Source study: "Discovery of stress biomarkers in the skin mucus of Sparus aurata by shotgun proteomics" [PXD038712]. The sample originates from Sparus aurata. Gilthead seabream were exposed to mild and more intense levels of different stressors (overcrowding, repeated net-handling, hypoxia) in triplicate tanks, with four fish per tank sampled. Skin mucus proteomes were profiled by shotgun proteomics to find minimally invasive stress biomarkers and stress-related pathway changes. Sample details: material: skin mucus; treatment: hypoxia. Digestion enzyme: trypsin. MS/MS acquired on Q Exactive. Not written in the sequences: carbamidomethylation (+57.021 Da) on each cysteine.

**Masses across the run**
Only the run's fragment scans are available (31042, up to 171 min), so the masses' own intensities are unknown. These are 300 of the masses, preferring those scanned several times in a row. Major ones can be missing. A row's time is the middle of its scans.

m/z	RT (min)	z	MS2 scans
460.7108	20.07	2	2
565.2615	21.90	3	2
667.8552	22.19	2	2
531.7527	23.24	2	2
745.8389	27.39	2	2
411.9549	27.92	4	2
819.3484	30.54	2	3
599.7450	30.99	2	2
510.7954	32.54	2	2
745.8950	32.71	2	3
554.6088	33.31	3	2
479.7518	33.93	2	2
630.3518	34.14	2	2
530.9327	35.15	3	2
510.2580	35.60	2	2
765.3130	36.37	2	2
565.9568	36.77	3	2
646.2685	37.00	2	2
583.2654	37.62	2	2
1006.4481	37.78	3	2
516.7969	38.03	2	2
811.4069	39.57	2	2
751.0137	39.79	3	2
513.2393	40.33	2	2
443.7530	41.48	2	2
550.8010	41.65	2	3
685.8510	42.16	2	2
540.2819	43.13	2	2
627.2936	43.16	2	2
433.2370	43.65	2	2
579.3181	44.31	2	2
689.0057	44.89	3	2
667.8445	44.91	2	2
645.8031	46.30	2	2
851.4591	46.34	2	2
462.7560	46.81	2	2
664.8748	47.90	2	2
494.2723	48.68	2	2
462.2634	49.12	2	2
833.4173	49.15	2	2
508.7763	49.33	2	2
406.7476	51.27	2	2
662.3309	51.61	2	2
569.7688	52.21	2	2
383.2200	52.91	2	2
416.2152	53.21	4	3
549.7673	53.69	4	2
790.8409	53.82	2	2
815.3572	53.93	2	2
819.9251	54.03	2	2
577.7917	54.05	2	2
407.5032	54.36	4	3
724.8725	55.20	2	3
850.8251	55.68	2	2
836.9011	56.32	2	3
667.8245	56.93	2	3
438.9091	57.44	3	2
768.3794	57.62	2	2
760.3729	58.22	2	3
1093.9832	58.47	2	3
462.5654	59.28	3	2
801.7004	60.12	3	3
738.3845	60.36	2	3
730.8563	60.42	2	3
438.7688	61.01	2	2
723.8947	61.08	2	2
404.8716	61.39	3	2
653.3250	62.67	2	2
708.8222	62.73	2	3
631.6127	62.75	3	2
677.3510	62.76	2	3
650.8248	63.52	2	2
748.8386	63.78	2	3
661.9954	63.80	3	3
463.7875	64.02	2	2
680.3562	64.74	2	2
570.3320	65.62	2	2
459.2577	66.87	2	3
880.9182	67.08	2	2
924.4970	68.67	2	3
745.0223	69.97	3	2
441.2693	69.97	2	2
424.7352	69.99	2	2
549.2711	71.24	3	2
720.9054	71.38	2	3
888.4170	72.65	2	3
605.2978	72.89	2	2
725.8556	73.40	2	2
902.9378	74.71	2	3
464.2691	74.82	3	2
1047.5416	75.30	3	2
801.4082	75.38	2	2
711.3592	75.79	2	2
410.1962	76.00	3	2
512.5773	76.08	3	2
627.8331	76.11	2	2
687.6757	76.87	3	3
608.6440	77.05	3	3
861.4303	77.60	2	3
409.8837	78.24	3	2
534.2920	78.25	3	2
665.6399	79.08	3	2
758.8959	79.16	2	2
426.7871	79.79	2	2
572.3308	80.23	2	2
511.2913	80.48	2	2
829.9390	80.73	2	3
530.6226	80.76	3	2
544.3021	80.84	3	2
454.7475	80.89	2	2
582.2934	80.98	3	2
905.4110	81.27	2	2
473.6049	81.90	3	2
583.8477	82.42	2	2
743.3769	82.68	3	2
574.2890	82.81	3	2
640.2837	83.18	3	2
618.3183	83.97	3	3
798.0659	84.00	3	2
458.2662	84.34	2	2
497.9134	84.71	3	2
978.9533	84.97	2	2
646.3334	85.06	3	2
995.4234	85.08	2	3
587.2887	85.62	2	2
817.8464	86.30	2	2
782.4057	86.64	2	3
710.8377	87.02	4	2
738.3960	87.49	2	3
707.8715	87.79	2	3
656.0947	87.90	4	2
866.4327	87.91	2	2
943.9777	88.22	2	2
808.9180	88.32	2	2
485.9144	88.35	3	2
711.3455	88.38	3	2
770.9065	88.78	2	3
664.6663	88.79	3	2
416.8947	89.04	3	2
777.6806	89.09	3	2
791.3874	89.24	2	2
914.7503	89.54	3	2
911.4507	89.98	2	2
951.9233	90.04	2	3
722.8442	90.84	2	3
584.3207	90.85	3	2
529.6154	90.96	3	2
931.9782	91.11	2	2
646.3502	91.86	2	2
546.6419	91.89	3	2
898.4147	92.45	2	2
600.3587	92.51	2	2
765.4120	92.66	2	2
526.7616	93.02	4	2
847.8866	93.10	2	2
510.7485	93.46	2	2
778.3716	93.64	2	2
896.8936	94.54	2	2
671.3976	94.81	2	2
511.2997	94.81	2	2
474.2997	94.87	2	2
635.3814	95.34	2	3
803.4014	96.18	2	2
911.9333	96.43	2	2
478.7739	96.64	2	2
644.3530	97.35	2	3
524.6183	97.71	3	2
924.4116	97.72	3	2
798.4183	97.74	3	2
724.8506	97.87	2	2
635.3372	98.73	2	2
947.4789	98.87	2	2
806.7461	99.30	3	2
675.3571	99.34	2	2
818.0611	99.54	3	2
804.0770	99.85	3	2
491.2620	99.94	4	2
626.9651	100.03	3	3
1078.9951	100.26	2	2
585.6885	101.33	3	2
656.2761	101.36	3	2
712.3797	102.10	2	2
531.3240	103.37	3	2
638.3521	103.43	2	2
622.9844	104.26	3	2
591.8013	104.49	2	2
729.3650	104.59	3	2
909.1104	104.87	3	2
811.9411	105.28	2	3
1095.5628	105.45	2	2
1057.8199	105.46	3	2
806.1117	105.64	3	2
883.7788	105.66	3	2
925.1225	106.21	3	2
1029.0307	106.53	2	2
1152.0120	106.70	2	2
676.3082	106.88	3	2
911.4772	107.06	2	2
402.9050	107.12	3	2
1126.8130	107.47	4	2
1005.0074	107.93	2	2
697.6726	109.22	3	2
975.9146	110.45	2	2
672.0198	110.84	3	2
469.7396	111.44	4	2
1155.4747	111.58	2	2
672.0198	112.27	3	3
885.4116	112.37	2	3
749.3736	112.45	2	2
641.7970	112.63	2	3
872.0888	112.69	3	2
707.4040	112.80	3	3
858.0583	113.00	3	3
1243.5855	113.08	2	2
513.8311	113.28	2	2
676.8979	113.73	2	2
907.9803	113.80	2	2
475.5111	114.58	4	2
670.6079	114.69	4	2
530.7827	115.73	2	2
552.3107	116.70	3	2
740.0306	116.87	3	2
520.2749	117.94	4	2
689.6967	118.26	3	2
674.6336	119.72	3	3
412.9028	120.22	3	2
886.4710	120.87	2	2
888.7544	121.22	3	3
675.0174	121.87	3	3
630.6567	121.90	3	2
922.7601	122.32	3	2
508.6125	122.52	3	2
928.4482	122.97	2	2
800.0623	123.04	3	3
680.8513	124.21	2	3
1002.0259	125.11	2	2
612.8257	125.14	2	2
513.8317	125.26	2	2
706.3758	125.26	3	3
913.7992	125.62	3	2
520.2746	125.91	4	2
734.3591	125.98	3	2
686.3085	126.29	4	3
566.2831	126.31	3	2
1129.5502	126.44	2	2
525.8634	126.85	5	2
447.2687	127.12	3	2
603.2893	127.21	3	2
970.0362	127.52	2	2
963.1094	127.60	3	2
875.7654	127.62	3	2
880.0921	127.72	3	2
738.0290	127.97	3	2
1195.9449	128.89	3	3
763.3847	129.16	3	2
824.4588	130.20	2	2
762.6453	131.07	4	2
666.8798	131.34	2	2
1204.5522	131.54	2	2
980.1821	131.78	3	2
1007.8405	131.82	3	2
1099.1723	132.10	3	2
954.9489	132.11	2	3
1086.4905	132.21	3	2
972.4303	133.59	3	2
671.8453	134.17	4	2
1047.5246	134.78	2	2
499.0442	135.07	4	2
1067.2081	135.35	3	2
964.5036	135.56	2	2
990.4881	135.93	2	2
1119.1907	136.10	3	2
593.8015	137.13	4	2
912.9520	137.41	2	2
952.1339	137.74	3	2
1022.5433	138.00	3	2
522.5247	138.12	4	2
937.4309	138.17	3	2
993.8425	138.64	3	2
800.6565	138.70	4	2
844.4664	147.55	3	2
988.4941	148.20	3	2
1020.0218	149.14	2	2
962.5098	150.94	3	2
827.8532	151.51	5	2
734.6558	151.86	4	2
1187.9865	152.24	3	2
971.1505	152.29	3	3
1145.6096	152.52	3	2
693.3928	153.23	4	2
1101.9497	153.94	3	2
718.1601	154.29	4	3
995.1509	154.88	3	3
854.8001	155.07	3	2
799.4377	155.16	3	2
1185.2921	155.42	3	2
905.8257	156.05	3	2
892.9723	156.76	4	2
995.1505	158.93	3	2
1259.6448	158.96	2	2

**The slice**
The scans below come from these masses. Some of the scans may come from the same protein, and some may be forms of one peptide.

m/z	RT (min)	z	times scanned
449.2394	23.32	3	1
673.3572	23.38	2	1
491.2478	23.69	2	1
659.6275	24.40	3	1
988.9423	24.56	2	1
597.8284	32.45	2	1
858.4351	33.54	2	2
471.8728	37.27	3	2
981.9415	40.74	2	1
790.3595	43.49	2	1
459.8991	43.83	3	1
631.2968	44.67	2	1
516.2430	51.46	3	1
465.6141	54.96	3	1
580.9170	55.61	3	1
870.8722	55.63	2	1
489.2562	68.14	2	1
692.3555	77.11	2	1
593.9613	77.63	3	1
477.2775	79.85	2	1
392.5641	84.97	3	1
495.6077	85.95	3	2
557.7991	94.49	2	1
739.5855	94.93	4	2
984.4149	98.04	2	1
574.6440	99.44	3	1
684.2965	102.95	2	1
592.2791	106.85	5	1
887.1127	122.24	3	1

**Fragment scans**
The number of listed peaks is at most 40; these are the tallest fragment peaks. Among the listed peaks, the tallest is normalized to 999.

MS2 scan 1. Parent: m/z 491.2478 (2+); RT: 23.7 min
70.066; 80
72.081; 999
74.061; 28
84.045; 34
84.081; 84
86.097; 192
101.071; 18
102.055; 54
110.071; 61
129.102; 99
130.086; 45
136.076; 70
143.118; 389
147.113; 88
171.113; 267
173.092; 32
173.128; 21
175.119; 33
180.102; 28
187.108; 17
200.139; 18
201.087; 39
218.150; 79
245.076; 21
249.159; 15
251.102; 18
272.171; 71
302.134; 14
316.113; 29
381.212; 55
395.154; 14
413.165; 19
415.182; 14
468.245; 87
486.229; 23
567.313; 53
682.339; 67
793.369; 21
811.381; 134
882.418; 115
Ion assignments: 147.113 y1 +K, 218.150 y2 +A, 381.212 y3 +Y, 468.245 y4 +S, 567.313 y5 +V, 682.339 y6 +D, 811.381 y7 +E, 882.418 y8 +A, 171.113 b2 +VA, 415.182 b4 +ED, 129.102 y1-H2O, 130.086 y1-NH3, 200.139 y2-H2O, 793.369 y7-H2O, 143.118 a2, 173.092 internal-AE-CO, 187.108 internal-VS, 201.087 internal-AE, 245.076 internal-ED, 251.102 internal-SY, 302.134 internal-DVS, 316.113 internal-AED, 72.081 imm V, 84.045 imm E-H2O, 84.081 imm K-NH3, 102.055 imm E, 136.076 imm Y
Rank 1: VAEDVSYAK (prob. 0.99)

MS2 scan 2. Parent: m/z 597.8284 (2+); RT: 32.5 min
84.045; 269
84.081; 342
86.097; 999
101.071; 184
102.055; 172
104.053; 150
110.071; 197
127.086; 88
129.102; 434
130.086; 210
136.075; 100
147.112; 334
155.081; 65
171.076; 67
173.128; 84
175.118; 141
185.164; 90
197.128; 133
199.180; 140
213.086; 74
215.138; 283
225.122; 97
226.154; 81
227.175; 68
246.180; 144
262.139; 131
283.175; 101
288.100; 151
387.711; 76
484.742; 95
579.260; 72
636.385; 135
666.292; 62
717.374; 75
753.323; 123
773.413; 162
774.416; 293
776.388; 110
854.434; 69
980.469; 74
Ion assignments: 147.112 y1 +K, 246.180 y2 +V, 717.374 y6, 854.434 y7 +H, 484.742 y8^2+ +N, 227.175 b2 +IL, 129.102 y1-H2O, 130.086 y1-NH3, 199.180 a2, 84.045 imm E-H2O, 84.081 imm K-NH3, 86.097 imm L/I, 102.055 imm E, 110.071 imm H
Rank 1: ILNHVNEEVK (prob. 0.99)

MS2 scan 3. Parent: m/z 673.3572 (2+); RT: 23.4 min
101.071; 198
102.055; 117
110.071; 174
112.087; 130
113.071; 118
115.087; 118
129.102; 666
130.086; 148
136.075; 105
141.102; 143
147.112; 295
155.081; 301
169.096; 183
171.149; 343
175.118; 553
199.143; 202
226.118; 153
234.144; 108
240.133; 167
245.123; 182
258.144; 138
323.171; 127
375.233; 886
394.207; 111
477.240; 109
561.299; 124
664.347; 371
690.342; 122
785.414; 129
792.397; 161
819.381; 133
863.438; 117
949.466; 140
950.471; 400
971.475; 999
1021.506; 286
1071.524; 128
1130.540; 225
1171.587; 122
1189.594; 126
Ion assignments: 175.118 y1 +R, 375.233 y3 +IS, 561.299 y5 +AD, 690.342 y6 +E, 819.381 y7 +E, 199.143 b2 +VV, 785.414 b7, 971.475 b9 +AD, 1171.587 b11 +IS, 245.123 y2-NH3, 1130.540 y10-NH3, 477.240 b9-H2O^2+, 171.149 a2, 664.347 prec-H2O^2+, 102.055 imm E, 112.087 imm R-NH3
Rank 1: VVATREEADISR (prob. 0.99)

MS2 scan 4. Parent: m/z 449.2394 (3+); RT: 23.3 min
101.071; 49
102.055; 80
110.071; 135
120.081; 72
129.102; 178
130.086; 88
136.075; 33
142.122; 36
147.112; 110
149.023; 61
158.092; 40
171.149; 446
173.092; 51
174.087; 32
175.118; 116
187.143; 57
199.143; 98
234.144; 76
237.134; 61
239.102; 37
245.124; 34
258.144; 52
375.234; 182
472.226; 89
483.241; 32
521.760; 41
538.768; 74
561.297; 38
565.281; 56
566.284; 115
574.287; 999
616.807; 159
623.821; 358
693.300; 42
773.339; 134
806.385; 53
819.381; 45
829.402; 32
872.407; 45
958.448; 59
The same neutral mass as scan 3, at another charge and at about the same time. The peaks in common include scan 3's b2, y1, y3, y5 and y7.
Ion assignments: 175.118 y1 +R, 375.234 y3 +IS, 561.297 y5 +AD, 819.381 y7 +EE, 538.768 y9^2+ +TR, 574.287 y10^2+ +A, 623.821 y11^2+ +V, 199.143 b2 +VV, 158.092 y1-NH3, 245.124 y2-NH3, 958.448 y8-NH3, 565.281 y10-H2O^2+, 171.149 a2, 173.092 internal-AT, 102.055 imm E
Rank 1: VVATREEADISR (prob. 0.99)

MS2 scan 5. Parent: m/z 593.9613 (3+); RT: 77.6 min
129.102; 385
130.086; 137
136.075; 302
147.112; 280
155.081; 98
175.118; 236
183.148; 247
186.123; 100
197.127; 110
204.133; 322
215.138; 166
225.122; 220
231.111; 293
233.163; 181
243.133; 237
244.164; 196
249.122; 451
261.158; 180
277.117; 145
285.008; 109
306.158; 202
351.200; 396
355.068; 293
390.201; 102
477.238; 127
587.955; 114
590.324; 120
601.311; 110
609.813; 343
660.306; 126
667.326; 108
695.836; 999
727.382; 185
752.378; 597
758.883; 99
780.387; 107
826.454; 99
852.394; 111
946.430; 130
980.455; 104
Ion assignments: 175.118 y1 +R, 306.158 y2 +M, 609.813 y9^2+, 667.326 y10^2+ +D, 695.836 y11^2+ +G, 752.378 y12^2+ +L, 277.117 b2 +EF, 390.201 b3 +L, 249.122 a2, 587.955 prec-H2O^3+
Rank 1: EFLGDLQRKEEEMR (prob. 0.90)

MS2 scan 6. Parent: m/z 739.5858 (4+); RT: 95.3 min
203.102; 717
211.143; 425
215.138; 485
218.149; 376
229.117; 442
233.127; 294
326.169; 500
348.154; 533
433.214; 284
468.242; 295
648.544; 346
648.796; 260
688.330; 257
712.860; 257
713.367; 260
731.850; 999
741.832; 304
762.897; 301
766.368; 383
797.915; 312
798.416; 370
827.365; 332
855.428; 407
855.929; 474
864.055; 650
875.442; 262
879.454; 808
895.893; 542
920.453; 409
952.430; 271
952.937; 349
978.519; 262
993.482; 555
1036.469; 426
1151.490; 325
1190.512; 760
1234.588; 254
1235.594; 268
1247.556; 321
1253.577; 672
Ion assignments: 218.149 y2 +AK, 468.242 y4 +SY, 688.330 y6 +GY, 1036.469 y9 +SNF, 1151.490 y10 +D, 741.832 y13^2+ +PPH, 827.365 y15^2+ +NG, 895.893 y16^2+ +H, 952.430 y17^2+ +I, 1190.512 y21^2+, 864.055 y23^3+ +PI, 203.102 b2 +TT, 348.154 b3-H2O, 326.169 internal-PID, 952.937 y17^2+ 13C
Rank 1: TTYPIDETMIHNGPPHDSNFGYSYAK (prob. 0.90)

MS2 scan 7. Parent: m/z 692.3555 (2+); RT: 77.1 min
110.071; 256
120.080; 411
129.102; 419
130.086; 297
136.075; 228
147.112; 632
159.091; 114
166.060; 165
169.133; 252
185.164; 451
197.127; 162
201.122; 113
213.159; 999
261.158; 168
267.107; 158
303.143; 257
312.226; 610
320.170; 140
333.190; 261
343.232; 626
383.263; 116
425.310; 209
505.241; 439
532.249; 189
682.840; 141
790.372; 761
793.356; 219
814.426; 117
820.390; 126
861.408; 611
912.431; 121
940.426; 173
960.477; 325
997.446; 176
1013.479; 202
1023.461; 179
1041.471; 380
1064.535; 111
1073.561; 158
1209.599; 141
Ion assignments: 147.112 y1 +K, 343.232 y3 +PV, 1064.535 y9, 320.170 b2 +YR, 532.249 b4 +PD, 793.356 b6 +FN, 940.426 b7 +F, 1041.471 b8 +T, 129.102 y1-H2O, 130.086 y1-NH3, 303.143 b2-NH3, 1023.461 b8-H2O, 912.431 a7, 1013.479 a8, 120.080 imm F, 136.075 imm Y
Rank 1: YRPDFNFTPVK (prob. 0.99)
Looks chimeric with: LVVLVAPSTPTCK, 2+, precursor 692.90. Ions: 213.159 b2, 312.226 b3, 425.310 b4, 505.241 y4, 790.372 y7, 861.408 y8, 960.477 y9, 1073.561 y10

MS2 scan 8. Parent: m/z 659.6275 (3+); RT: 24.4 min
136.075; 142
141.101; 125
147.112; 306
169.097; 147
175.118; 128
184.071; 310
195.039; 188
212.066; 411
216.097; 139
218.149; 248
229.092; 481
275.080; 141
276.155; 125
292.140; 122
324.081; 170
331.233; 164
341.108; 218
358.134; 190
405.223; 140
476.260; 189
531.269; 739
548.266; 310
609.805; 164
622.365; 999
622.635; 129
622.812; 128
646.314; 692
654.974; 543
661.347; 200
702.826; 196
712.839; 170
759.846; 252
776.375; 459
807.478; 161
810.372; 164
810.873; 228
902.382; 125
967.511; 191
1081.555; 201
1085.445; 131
Ion assignments: 147.112 y1 +K, 218.149 y2 +A, 331.233 y3 +L, 622.365 y6 +PGH, 807.478 y8 +GK, 967.511 y9 +C, 1081.555 y10 +N, 622.812 y11^2+ +Y, 702.826 y12^2+ +C, 759.846 y13^2+ +N, 810.372 y14^2+ +T, 229.092 b2 +NN, 358.134 b3 +E, 212.066 b2-NH3, 341.108 b3-NH3, 216.097 internal-TN, 275.080 internal-NC, 292.140 internal-PGH, 405.223 internal-PGHL, 476.260 internal-PGHLA, 136.075 imm Y, 810.873 y14^2+ 13C
Rank 1: NNETNCYNCGKPGHLAK (prob. 0.99)

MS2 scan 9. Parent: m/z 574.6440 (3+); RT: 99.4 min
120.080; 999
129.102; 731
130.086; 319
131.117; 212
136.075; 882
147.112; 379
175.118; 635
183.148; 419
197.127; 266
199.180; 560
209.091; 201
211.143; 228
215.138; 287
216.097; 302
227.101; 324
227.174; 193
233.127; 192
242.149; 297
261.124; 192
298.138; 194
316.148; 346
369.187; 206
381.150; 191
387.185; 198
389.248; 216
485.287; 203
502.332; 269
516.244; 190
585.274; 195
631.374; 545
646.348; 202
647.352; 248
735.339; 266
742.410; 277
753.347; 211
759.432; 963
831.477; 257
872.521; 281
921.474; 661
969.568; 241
Ion assignments: 175.118 y1 +R, 389.248 y3 +TL, 502.332 y4 +L, 631.374 y5 +E, 759.432 y6 +Q, 872.521 y7 +L, 969.568 y8 +P, 485.287 y8^2+, 381.150 b4, 753.347 b8, 742.410 y6-NH3, 735.339 b8-H2O
Rank 1: GGHELGTTPLQELTLR (prob. 0.99)

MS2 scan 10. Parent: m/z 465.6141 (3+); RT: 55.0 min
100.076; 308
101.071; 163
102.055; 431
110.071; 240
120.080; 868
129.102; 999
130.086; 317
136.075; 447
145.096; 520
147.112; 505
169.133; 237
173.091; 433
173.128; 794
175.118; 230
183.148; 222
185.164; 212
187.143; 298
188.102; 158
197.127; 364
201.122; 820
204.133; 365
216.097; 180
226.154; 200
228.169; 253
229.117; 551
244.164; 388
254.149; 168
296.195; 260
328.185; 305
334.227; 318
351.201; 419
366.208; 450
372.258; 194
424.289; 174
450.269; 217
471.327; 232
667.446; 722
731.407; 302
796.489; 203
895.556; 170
Ion assignments: 147.112 y1 +K, 244.164 y2 +P, 372.258 y3 +K, 471.327 y4 +V, 667.446 y6 +PV, 334.227 y6^2+, 796.489 y7 +E, 895.556 y8 +V, 173.091 b2 +AT, 129.102 y1-H2O, 130.086 y1-NH3, 226.154 y2-H2O, 254.149 b3-H2O, 145.096 a2, 296.195 internal-PVV, 328.185 internal-VDI, 424.289 internal-PVVK, 102.055 imm E
Rank 1: ATVDIVEPVVKPK (prob. 0.99)

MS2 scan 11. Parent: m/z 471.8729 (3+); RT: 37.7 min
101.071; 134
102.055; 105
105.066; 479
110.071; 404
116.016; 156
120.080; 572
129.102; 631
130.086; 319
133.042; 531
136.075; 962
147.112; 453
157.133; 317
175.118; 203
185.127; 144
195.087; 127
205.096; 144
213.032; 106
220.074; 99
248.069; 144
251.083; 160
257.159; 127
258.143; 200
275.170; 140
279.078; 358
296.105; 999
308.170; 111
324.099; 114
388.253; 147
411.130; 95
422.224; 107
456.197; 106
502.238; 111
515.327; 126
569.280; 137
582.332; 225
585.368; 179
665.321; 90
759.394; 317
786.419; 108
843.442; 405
Ion assignments: 147.112 y1 +K, 275.170 y2 +Q, 388.253 y3 +I, 582.332 y5 +GH, 786.419 y7 +GF, 843.442 y8 +G, 422.224 y8^2+, 502.238 y9^2+ +C, 324.099 b2 +CY, 411.130 b3 +S, 129.102 y1-H2O, 130.086 y1-NH3, 257.159 y2-H2O, 258.143 y2-NH3, 133.042 a1, 296.105 a2, 195.087 internal-GH, 205.096 internal-GF, 220.074 internal-SC-CO, 248.069 internal-SC, 308.170 internal-GHI, 101.071 imm Q, 110.071 imm H, 120.080 imm F, 136.075 imm Y
Rank 1: CYSCGGFGHIQK (prob. 0.99)

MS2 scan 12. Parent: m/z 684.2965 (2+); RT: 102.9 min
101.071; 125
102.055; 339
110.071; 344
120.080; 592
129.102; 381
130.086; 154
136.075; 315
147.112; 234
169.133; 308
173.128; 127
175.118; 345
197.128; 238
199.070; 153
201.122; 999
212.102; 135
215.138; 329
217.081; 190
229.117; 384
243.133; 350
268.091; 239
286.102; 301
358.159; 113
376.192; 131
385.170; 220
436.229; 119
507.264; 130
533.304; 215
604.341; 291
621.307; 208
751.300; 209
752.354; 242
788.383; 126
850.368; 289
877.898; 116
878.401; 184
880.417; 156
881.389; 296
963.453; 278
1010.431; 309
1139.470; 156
Ion assignments: 175.118 y1 +R, 436.229 y3 +FN, 507.264 y4 +A, 621.307 y5 +N, 752.354 y6 +M, 881.389 y7 +E, 1010.431 y8 +E, 1139.470 y9 +E, 229.117 b2 +DL, 358.159 b3 +E, 201.122 a2, 102.055 imm E, 120.080 imm F
Rank 1: DLEEEMNAFNR (prob. 0.99)

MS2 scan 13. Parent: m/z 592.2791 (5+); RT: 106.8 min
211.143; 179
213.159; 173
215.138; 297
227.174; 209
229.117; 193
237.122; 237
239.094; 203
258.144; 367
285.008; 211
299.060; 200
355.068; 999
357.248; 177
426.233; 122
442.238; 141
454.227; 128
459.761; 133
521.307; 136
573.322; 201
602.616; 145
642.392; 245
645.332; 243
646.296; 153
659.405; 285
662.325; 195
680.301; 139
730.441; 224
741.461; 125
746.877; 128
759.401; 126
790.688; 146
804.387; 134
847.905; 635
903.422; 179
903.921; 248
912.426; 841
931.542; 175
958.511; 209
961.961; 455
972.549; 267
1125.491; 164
Ion assignments: 442.238 y4, 662.325 y6 +GY, 1125.491 y10, 680.301 y12^2+ +PH, 790.688 y21^3+, 215.138 b2 +IT
Rank 1: ITYPIDETMIHNGLPHDSNFGYSHAK (prob. 0.60) / another sequence or form (prob. 0.40)

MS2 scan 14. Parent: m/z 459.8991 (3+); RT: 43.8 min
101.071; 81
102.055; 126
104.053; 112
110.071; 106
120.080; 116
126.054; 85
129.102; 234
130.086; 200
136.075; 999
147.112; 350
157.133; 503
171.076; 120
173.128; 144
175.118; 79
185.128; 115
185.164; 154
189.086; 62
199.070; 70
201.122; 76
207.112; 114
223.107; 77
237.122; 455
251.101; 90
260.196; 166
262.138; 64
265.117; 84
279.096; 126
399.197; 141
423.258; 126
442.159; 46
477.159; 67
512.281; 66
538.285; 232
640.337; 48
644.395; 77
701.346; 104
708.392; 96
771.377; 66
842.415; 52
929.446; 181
Ion assignments: 147.112 y1 +K, 262.138 y2 +D, 399.197 y3 +H, 512.281 y4 +I, 640.337 y5 +Q, 771.377 y6 +M, 842.415 y7 +A, 929.446 y8 +S, 185.128 b2 +AI, 129.102 y1-H2O, 130.086 y1-NH3, 157.133 a2, 223.107 internal-YS-CO, 237.122 internal-TY-CO, 251.101 internal-YS, 265.117 internal-TY, 101.071 imm Q, 104.053 imm M, 110.071 imm H, 136.075 imm Y
Rank 1: AITYSAMQIHDK (prob. 0.99)

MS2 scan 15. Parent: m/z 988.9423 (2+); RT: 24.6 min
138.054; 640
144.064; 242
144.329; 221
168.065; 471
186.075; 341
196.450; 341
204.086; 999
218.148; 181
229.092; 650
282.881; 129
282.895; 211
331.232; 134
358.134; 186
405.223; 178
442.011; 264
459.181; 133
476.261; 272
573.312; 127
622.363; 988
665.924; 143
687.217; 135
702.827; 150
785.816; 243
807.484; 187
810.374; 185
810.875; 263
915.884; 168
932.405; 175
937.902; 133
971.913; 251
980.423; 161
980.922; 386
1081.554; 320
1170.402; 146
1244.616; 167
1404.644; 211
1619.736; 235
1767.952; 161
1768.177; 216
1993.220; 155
Same neutral mass as scan 8, at another charge and at about the same time. Shared peaks include that scan's b3, y2, y3, y6, y8, y10, y12^2+ and y14^2+.
Ion assignments: 218.148 y2 +AK, 331.232 y3 +L, 622.363 y6 +PGH, 807.484 y8 +GK, 1081.554 y10 +NC, 1244.616 y11 +Y, 1404.644 y12 +C, 702.827 y12^2+, 1619.736 y14 +TN, 810.374 y14^2+, 229.092 b2 +NN, 358.134 b3 +E, 459.181 b4 +T, 915.884 b16^2+, 980.423 prec-NH3^2+, 405.223 internal-PGHL, 476.261 internal-PGHLA, 810.875 y14^2+ 13C
Rank 1: NNETNCYNCGKPGHLAK (prob. 0.99)

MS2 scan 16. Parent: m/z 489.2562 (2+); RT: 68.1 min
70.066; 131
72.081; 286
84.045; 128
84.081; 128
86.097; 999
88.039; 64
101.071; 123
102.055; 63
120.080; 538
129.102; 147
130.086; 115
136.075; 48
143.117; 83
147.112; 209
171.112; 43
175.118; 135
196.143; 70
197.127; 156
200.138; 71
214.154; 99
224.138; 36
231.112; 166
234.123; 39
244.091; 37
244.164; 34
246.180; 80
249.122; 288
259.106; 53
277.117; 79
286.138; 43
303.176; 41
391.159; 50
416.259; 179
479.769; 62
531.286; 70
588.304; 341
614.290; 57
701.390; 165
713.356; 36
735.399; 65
Ion assignments: 175.118 y1 +R, 303.176 y2 +Q, 416.259 y3 +L, 531.286 y4 +D, 588.304 y5 +G, 701.390 y6 +L, 277.117 b2 +EF, 259.106 b2-H2O, 102.055 a1, 249.122 a2, 143.117 internal-LG-CO, 171.112 internal-LG, 286.138 internal-LGD, 84.045 imm E-H2O, 86.097 imm L/I, 88.039 imm D, 101.071 imm Q, 120.080 imm F
Rank 1: EFLGDLQR (prob. 0.99)

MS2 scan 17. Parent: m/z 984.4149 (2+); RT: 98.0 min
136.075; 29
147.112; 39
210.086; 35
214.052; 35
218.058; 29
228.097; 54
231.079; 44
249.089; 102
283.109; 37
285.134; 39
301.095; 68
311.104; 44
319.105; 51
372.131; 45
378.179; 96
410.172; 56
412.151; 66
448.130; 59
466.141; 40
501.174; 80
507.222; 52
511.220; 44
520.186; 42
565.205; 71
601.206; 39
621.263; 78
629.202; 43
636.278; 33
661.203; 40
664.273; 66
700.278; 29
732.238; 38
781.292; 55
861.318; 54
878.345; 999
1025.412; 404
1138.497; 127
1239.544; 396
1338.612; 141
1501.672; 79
Ion assignments: none made
Rank 1: unidentified

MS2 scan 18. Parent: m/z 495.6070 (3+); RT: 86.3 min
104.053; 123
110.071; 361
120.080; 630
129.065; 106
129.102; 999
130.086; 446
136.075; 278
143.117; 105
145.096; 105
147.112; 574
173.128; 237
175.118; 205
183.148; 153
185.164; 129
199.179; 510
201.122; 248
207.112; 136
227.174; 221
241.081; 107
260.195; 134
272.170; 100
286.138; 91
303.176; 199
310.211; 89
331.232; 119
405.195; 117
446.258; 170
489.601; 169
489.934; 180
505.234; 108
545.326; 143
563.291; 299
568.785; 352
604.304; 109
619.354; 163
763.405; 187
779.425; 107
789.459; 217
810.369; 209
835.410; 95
Ion assignments: 147.112 y1 +K, 260.195 y2 +L, 331.232 y3 +A, 446.258 y4 +D, 545.326 y5 +V, 129.102 y1-H2O, 130.086 y1-NH3, 241.081 b2-NH3, 810.369 b7-NH3, 405.195 b7-H2O^2+, 568.785 b10-H2O^2+, 604.304 b11-H2O^2+, 489.601 prec-H2O^3+, 286.138 internal-VDA, 489.934 prec-H2O^3+ 13C
Rank 1: QEALRNDLVDALK (prob. 0.90)

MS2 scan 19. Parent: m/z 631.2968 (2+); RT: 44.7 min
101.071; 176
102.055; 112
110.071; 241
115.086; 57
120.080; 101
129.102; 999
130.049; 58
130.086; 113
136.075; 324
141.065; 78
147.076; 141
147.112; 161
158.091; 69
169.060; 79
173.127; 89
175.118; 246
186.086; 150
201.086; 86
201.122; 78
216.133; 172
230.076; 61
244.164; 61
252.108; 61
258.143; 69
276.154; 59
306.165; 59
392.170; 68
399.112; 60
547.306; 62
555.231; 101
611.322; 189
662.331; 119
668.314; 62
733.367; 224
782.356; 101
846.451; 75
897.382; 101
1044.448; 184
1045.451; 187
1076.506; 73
Ion assignments: 147.112 y1 +K, 276.154 y2 +E, 547.306 y5 +ASL, 662.331 y6 +D, 733.367 y7 +A, 846.451 y8 +L, 1076.506 y10 +DD, 186.086 b2 +AN, 129.102 y1-H2O, 130.086 y1-NH3, 258.143 y2-H2O, 169.060 b2-NH3, 399.112 b4-NH3, 158.091 a2, 102.055 imm E
Rank 1: ANDDLADASLEK (prob. 0.99)

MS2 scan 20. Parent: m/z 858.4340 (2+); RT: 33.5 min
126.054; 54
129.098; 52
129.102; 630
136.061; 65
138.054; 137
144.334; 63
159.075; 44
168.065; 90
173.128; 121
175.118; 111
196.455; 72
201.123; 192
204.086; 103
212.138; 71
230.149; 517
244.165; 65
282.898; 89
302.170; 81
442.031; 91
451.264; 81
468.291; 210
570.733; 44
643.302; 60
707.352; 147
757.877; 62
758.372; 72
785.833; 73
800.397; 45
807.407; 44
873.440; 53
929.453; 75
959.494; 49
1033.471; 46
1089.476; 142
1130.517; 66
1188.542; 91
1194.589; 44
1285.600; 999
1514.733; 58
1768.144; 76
Ion assignments: none made
Rank 1: no confident match

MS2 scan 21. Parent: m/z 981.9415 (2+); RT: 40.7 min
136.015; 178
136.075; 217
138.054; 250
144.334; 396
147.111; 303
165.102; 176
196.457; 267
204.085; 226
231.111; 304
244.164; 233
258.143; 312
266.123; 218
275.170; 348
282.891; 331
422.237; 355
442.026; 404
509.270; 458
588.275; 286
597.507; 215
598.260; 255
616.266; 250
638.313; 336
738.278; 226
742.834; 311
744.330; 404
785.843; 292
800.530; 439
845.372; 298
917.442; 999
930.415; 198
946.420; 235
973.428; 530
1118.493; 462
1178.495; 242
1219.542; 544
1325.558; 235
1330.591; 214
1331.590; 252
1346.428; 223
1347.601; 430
Ion assignments: 147.111 y1 +K, 275.170 y2 +Q, 422.237 y3 +F, 509.270 y4 +S, 638.313 y5 +E, 930.415 y7 +YE, 1118.493 y9 +TS, 1219.542 y10 +T, 1347.601 y11 +Q, 742.834 y12^2+ +H, 616.266 b5, 744.330 b6 +Q, 845.372 b7 +T, 946.420 b8 +T, 1325.558 b11 +SYE, 258.143 y2-NH3, 231.111 b2-H2O, 598.260 b5-H2O, 1178.495 b10-H2O, 588.275 a5, 973.428 prec-NH3^2+, 266.123 internal-HQ, 136.075 imm Y
Rank 1: FTETHQTTSYEESFQK (prob. 0.99)

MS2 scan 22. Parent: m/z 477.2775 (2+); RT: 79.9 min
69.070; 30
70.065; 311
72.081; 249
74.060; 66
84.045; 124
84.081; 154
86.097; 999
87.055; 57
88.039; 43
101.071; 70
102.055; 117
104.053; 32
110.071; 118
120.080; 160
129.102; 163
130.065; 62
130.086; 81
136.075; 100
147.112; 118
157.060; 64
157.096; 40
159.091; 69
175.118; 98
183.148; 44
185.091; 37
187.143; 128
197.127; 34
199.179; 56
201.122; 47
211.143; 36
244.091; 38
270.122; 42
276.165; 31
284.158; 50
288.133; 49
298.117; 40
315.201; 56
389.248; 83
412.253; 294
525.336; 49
Ion assignments: 147.112 y1 +K, 315.201 y3 +PA, 412.253 y4 +P, 525.336 y5 +L, 129.102 y1-H2O, 130.086 y1-NH3, 201.122 y2-NH3, 298.117 b2-H2O, 102.055 a1, 288.133 a2, 183.148 internal-LP-CO, 211.143 internal-LP, 70.065 imm P, 84.045 imm E-H2O, 84.081 imm K-NH3, 86.097 imm L/I, 159.091 imm W
Rank 1: EWILPPAK (prob. 0.99)

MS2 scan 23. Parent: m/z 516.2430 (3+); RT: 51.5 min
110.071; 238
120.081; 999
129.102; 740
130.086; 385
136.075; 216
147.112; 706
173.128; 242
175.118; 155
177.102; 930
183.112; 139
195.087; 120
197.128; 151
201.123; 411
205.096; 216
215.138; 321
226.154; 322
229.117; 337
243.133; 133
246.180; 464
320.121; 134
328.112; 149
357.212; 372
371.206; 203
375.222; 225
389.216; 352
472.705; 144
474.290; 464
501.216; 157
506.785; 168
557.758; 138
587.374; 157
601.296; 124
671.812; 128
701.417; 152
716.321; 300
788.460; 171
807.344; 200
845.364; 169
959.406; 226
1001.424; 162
Ion assignments: 147.112 y1 +K, 807.344 y7, 472.705 y8^2+ +H, 1001.424 y9 +G, 501.216 y9^2+, 557.758 y10^2+ +I, 671.812 y12^2+ +DL, 205.096 b2 +GF, 320.121 b3 +D, 129.102 y1-H2O, 130.086 y1-NH3, 177.102 a2, 110.071 imm H, 120.081 imm F
Rank 1: GFDLIGHSNSDQEK (prob. 0.99)
Looks chimeric with: KPYPDDENLVEVK, 3+, precursor 515.93. Ions: 226.154 b2, 246.180 y2, 375.222 y3, 389.216 b3, 474.290 y4, 587.374 y5, 601.296 b5, 701.417 y6, 716.321 b6, 845.364 b7, 959.406 b8

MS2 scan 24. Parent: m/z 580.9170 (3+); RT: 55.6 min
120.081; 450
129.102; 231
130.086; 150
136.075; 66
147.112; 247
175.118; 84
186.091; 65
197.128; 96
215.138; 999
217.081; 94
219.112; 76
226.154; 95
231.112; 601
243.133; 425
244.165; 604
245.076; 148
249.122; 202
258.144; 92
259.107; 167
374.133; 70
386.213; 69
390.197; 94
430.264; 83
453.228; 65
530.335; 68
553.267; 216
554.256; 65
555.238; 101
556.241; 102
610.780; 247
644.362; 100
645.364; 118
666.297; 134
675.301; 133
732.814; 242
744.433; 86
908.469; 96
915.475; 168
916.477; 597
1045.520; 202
Ion assignments: 147.112 y1 +K, 390.197 y3 +NE, 453.228 y7^2+, 553.267 y9^2+ +AE, 610.780 y10^2+ +D, 675.301 y11^2+ +E, 732.814 y12^2+ +D, 129.102 y1-H2O, 130.086 y1-NH3, 258.144 y2-H2O, 666.297 y11-H2O^2+, 259.107 b2-H2O, 374.133 b3-H2O, 249.122 a2, 120.081 imm F
Rank 1: EFDEDAEDRMINEK (prob. 0.99)

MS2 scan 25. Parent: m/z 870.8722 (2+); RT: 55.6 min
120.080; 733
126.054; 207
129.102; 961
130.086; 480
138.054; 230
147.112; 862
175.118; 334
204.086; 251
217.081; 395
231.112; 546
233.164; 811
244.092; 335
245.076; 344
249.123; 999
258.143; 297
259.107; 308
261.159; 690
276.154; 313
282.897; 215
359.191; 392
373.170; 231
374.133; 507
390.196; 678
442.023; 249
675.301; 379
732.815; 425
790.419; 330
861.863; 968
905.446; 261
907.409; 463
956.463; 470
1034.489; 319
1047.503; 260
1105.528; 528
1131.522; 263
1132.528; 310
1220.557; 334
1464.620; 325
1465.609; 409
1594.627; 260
The same neutral mass as scan 24, at another charge and at about the same time. Shared peaks include scan 24's y1, y3, y11^2+ and y12^2+.
Ion assignments: 147.112 y1 +K, 276.154 y2 +E, 390.196 y3 +N, 790.419 y6 +RMI, 905.446 y7 +D, 1034.489 y8 +E, 1105.528 y9 +A, 1220.557 y10 +D, 675.301 y11^2+ +E, 1464.620 y12 +D, 732.815 y12^2+, 1594.627 b13, 129.102 y1-H2O, 130.086 y1-NH3, 258.143 y2-H2O, 373.170 y3-NH3, 259.107 b2-H2O, 374.133 b3-H2O, 249.123 a2, 861.863 prec-H2O^2+, 217.081 internal-DE-CO, 244.092 internal-NE, 245.076 internal-DE, 120.080 imm F
Rank 1: EFDEDAEDRMINEK (prob. 0.99)

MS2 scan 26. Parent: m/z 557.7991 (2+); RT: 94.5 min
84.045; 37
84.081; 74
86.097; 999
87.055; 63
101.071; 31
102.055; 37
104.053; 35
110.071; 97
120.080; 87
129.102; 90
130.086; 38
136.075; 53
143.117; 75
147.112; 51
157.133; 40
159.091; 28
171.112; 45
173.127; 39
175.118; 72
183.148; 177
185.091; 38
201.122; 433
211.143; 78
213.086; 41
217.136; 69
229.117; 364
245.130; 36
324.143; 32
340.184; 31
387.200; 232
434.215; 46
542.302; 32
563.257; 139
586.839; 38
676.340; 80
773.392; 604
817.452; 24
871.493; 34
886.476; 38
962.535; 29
Ion assignments: 175.118 y1 +R, 434.215 y3 +MQ, 563.257 y4 +E, 676.340 y5 +I, 773.392 y6 +P, 387.200 y6^2+, 886.476 y7 +I, 229.117 b2 +DI, 201.122 a2, 183.148 internal-IP-CO, 211.143 internal-IP, 340.184 internal-PIE, 84.045 imm E-H2O, 86.097 imm L/I, 101.071 imm Q, 102.055 imm E, 104.053 imm M
Rank 1: DIIPIEMQR (prob. 0.99)

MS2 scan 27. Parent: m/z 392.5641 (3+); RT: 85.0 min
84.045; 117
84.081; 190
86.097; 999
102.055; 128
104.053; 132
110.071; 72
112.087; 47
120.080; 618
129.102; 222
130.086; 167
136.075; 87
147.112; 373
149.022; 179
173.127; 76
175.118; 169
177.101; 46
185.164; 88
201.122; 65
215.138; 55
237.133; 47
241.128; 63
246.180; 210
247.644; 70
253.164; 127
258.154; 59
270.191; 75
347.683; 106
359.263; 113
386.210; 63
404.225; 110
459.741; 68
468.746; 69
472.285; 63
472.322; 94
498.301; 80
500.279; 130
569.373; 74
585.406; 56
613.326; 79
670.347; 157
Ion assignments: 147.112 y1 +K, 246.180 y2 +V, 359.263 y3 +I, 270.191 b2 +LR, 498.301 b4 +LD, 613.326 b5 +D, 670.347 b6 +G, 129.102 y1-H2O, 130.086 y1-NH3, 253.164 b2-NH3, 84.081 imm K-NH3, 86.097 imm L/I, 112.087 imm R-NH3, 120.080 imm F
Rank 1: LRLDDGFIVK (prob. 0.99)

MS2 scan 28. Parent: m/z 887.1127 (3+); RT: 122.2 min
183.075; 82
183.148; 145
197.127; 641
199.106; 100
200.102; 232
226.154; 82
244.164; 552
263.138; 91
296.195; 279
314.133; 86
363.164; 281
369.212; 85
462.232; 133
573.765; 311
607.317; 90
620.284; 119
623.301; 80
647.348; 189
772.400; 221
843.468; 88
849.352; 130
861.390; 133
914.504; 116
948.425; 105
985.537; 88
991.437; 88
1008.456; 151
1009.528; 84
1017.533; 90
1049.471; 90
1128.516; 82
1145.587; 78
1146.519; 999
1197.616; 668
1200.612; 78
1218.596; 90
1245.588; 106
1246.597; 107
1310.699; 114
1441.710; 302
Ion assignments: 620.284 y5, 849.352 y7 +ND, 948.425 y8 +V, 1049.471 y9 +T, 1146.519 y10 +P, 573.765 y10^2+, 1245.588 y11 +V, 623.301 y11^2+, 1441.710 y13 +PV, 1128.516 y10-H2O, 197.127 b2-H2O, 199.106 internal-PT, 296.195 internal-PVV, 1246.597 y11 13C
Rank 1: LTRESGTDFPIPVVPTVNDNETEK via the M+1 peak (prob. 0.90)

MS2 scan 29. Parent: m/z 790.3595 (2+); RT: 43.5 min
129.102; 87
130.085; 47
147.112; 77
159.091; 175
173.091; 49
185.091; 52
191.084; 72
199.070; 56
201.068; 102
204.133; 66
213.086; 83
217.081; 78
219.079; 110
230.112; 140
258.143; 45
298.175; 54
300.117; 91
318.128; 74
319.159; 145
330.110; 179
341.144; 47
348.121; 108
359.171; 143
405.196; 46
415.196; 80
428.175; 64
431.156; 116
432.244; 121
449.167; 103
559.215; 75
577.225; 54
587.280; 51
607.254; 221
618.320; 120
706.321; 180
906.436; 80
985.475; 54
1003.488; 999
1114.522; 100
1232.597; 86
Ion assignments: 147.112 y1 +K, 405.196 y3 +EE, 607.254 y5 +SD, 706.321 y6 +V, 906.436 y8 +SI, 1003.488 y9 +P, 1232.597 y11 +TQ, 219.079 b2 +MS, 348.121 b3 +E, 449.167 b4 +T, 577.225 b5 +Q, 129.102 y1-H2O, 130.085 y1-NH3, 258.143 y2-H2O, 985.475 y9-H2O, 1114.522 y10-NH3, 201.068 b2-H2O, 330.110 b3-H2O, 431.156 b4-H2O, 559.215 b5-H2O, 191.084 a2, 185.091 internal-PS, 199.070 internal-SE-H2O, 217.081 internal-SE, 230.112 internal-TQ, 298.175 internal-PSI, 300.117 internal-SET-H2O, 318.128 internal-SET
Rank 1: MSETQPSIVSDEEK (prob. 0.99)

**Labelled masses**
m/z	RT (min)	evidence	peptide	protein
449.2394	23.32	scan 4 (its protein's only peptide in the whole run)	VVATREEADISR	HARS1 (rests on one peptide)
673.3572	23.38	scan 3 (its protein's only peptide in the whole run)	VVATREEADISR	HARS1 (rests on one peptide)
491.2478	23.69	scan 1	VAEDVSYAK	Uncharacterized LOC115591284 (A0A671UTC1)
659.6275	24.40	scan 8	NNETNCYNCGKPGHLAK	ZCCHC13
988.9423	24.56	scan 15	NNETNCYNCGKPGHLAK	ZCCHC13
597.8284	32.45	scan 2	ILNHVNEEVK	arhgef1
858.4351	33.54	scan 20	not assigned	-
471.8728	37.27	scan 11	CYSCGGFGHIQK	ZCCHC13
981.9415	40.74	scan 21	FTETHQTTSYEESFQK	Uncharacterized LOC115591284 (A0A671UTC1)
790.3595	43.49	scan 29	MSETQPSIVSDEEK	arhgef1
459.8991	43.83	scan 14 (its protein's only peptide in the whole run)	AITYSAMQIHDK	ZBTB8OS (rests on one peptide)
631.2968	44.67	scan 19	ANDDLADASLEK	rragca
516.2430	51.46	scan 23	GFDLIGHSNSDQEK	arhgef1
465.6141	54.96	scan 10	ATVDIVEPVVKPK	Uncharacterized LOC115591284 (A0A671UTC1)
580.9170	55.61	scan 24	EFDEDAEDRMINEK	SEPTIN9
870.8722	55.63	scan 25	EFDEDAEDRMINEK	SEPTIN9
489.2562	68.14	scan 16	EFLGDLQR	SEPTIN8
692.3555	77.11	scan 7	YRPDFNFTPVK	GFUS
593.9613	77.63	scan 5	EFLGDLQRKEEEMR	SEPTIN8
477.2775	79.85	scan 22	EWILPPAK	Uncharacterized LOC115591284 (A0A671UTC1)
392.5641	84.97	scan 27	LRLDDGFIVK	arhgef1
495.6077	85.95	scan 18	QEALRNDLVDALK	CAPZB
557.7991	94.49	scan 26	DIIPIEMQR	arhgef1
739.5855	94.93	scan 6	TTYPIDETMIHNGPPHDSNFGYSYAK	GFUS
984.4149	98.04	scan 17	not assigned	-
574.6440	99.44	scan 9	GGHELGTTPLQELTLR	ARFGEF1
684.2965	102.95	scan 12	DLEEEMNAFNR	SEPTIN8
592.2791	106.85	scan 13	ITYPIDETMIHNGLPHDSNFGYSHAK (uncertain)	a variant or close relative of GFUS, if the peptide is right
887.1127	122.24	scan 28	LTRESGTDFPIPVVPTVNDNETEK via the M+1 peak	-

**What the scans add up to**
- Scans 1, 10, 21 and 22: 4 peptides of Uncharacterized LOC115591284 (LOC115591284, A0A671UTC1). These scans cover residues 39-46, 541-549, 831-846 and 980-992 of its 2029 residues.
- Scans 2, 23, 26, 27 and 29: 5 peptides of Rho guanine nucleotide exchange factor (GEF) 1 (arhgef1, A0A671WCT3). These scans cover residues 248-261, 630-639, 705-713, 747-756 and 978-991 of its 1127 residues.
- Scans 5, 12 and 16: 3 peptides of Septin (SEPTIN8, A0A671YAC4). These scans cover residues 332-345 and 391-401 of its 478 residues.
- Scans 6 and 7: 2 peptides of GDP-L-fucose synthase (GFUS, A0A671UWY8). These scans cover residues 125-150 and 295-305 of its 324 residues. Scan 13 may belong here too.
- Scans 8, 11 and 15: 2 peptides of CCHC-type zinc finger, nucleic acid binding protein a (ZCCHC13, A0A671VZK3). These scans cover residues 112-123 and 146-162 of its 170 residues.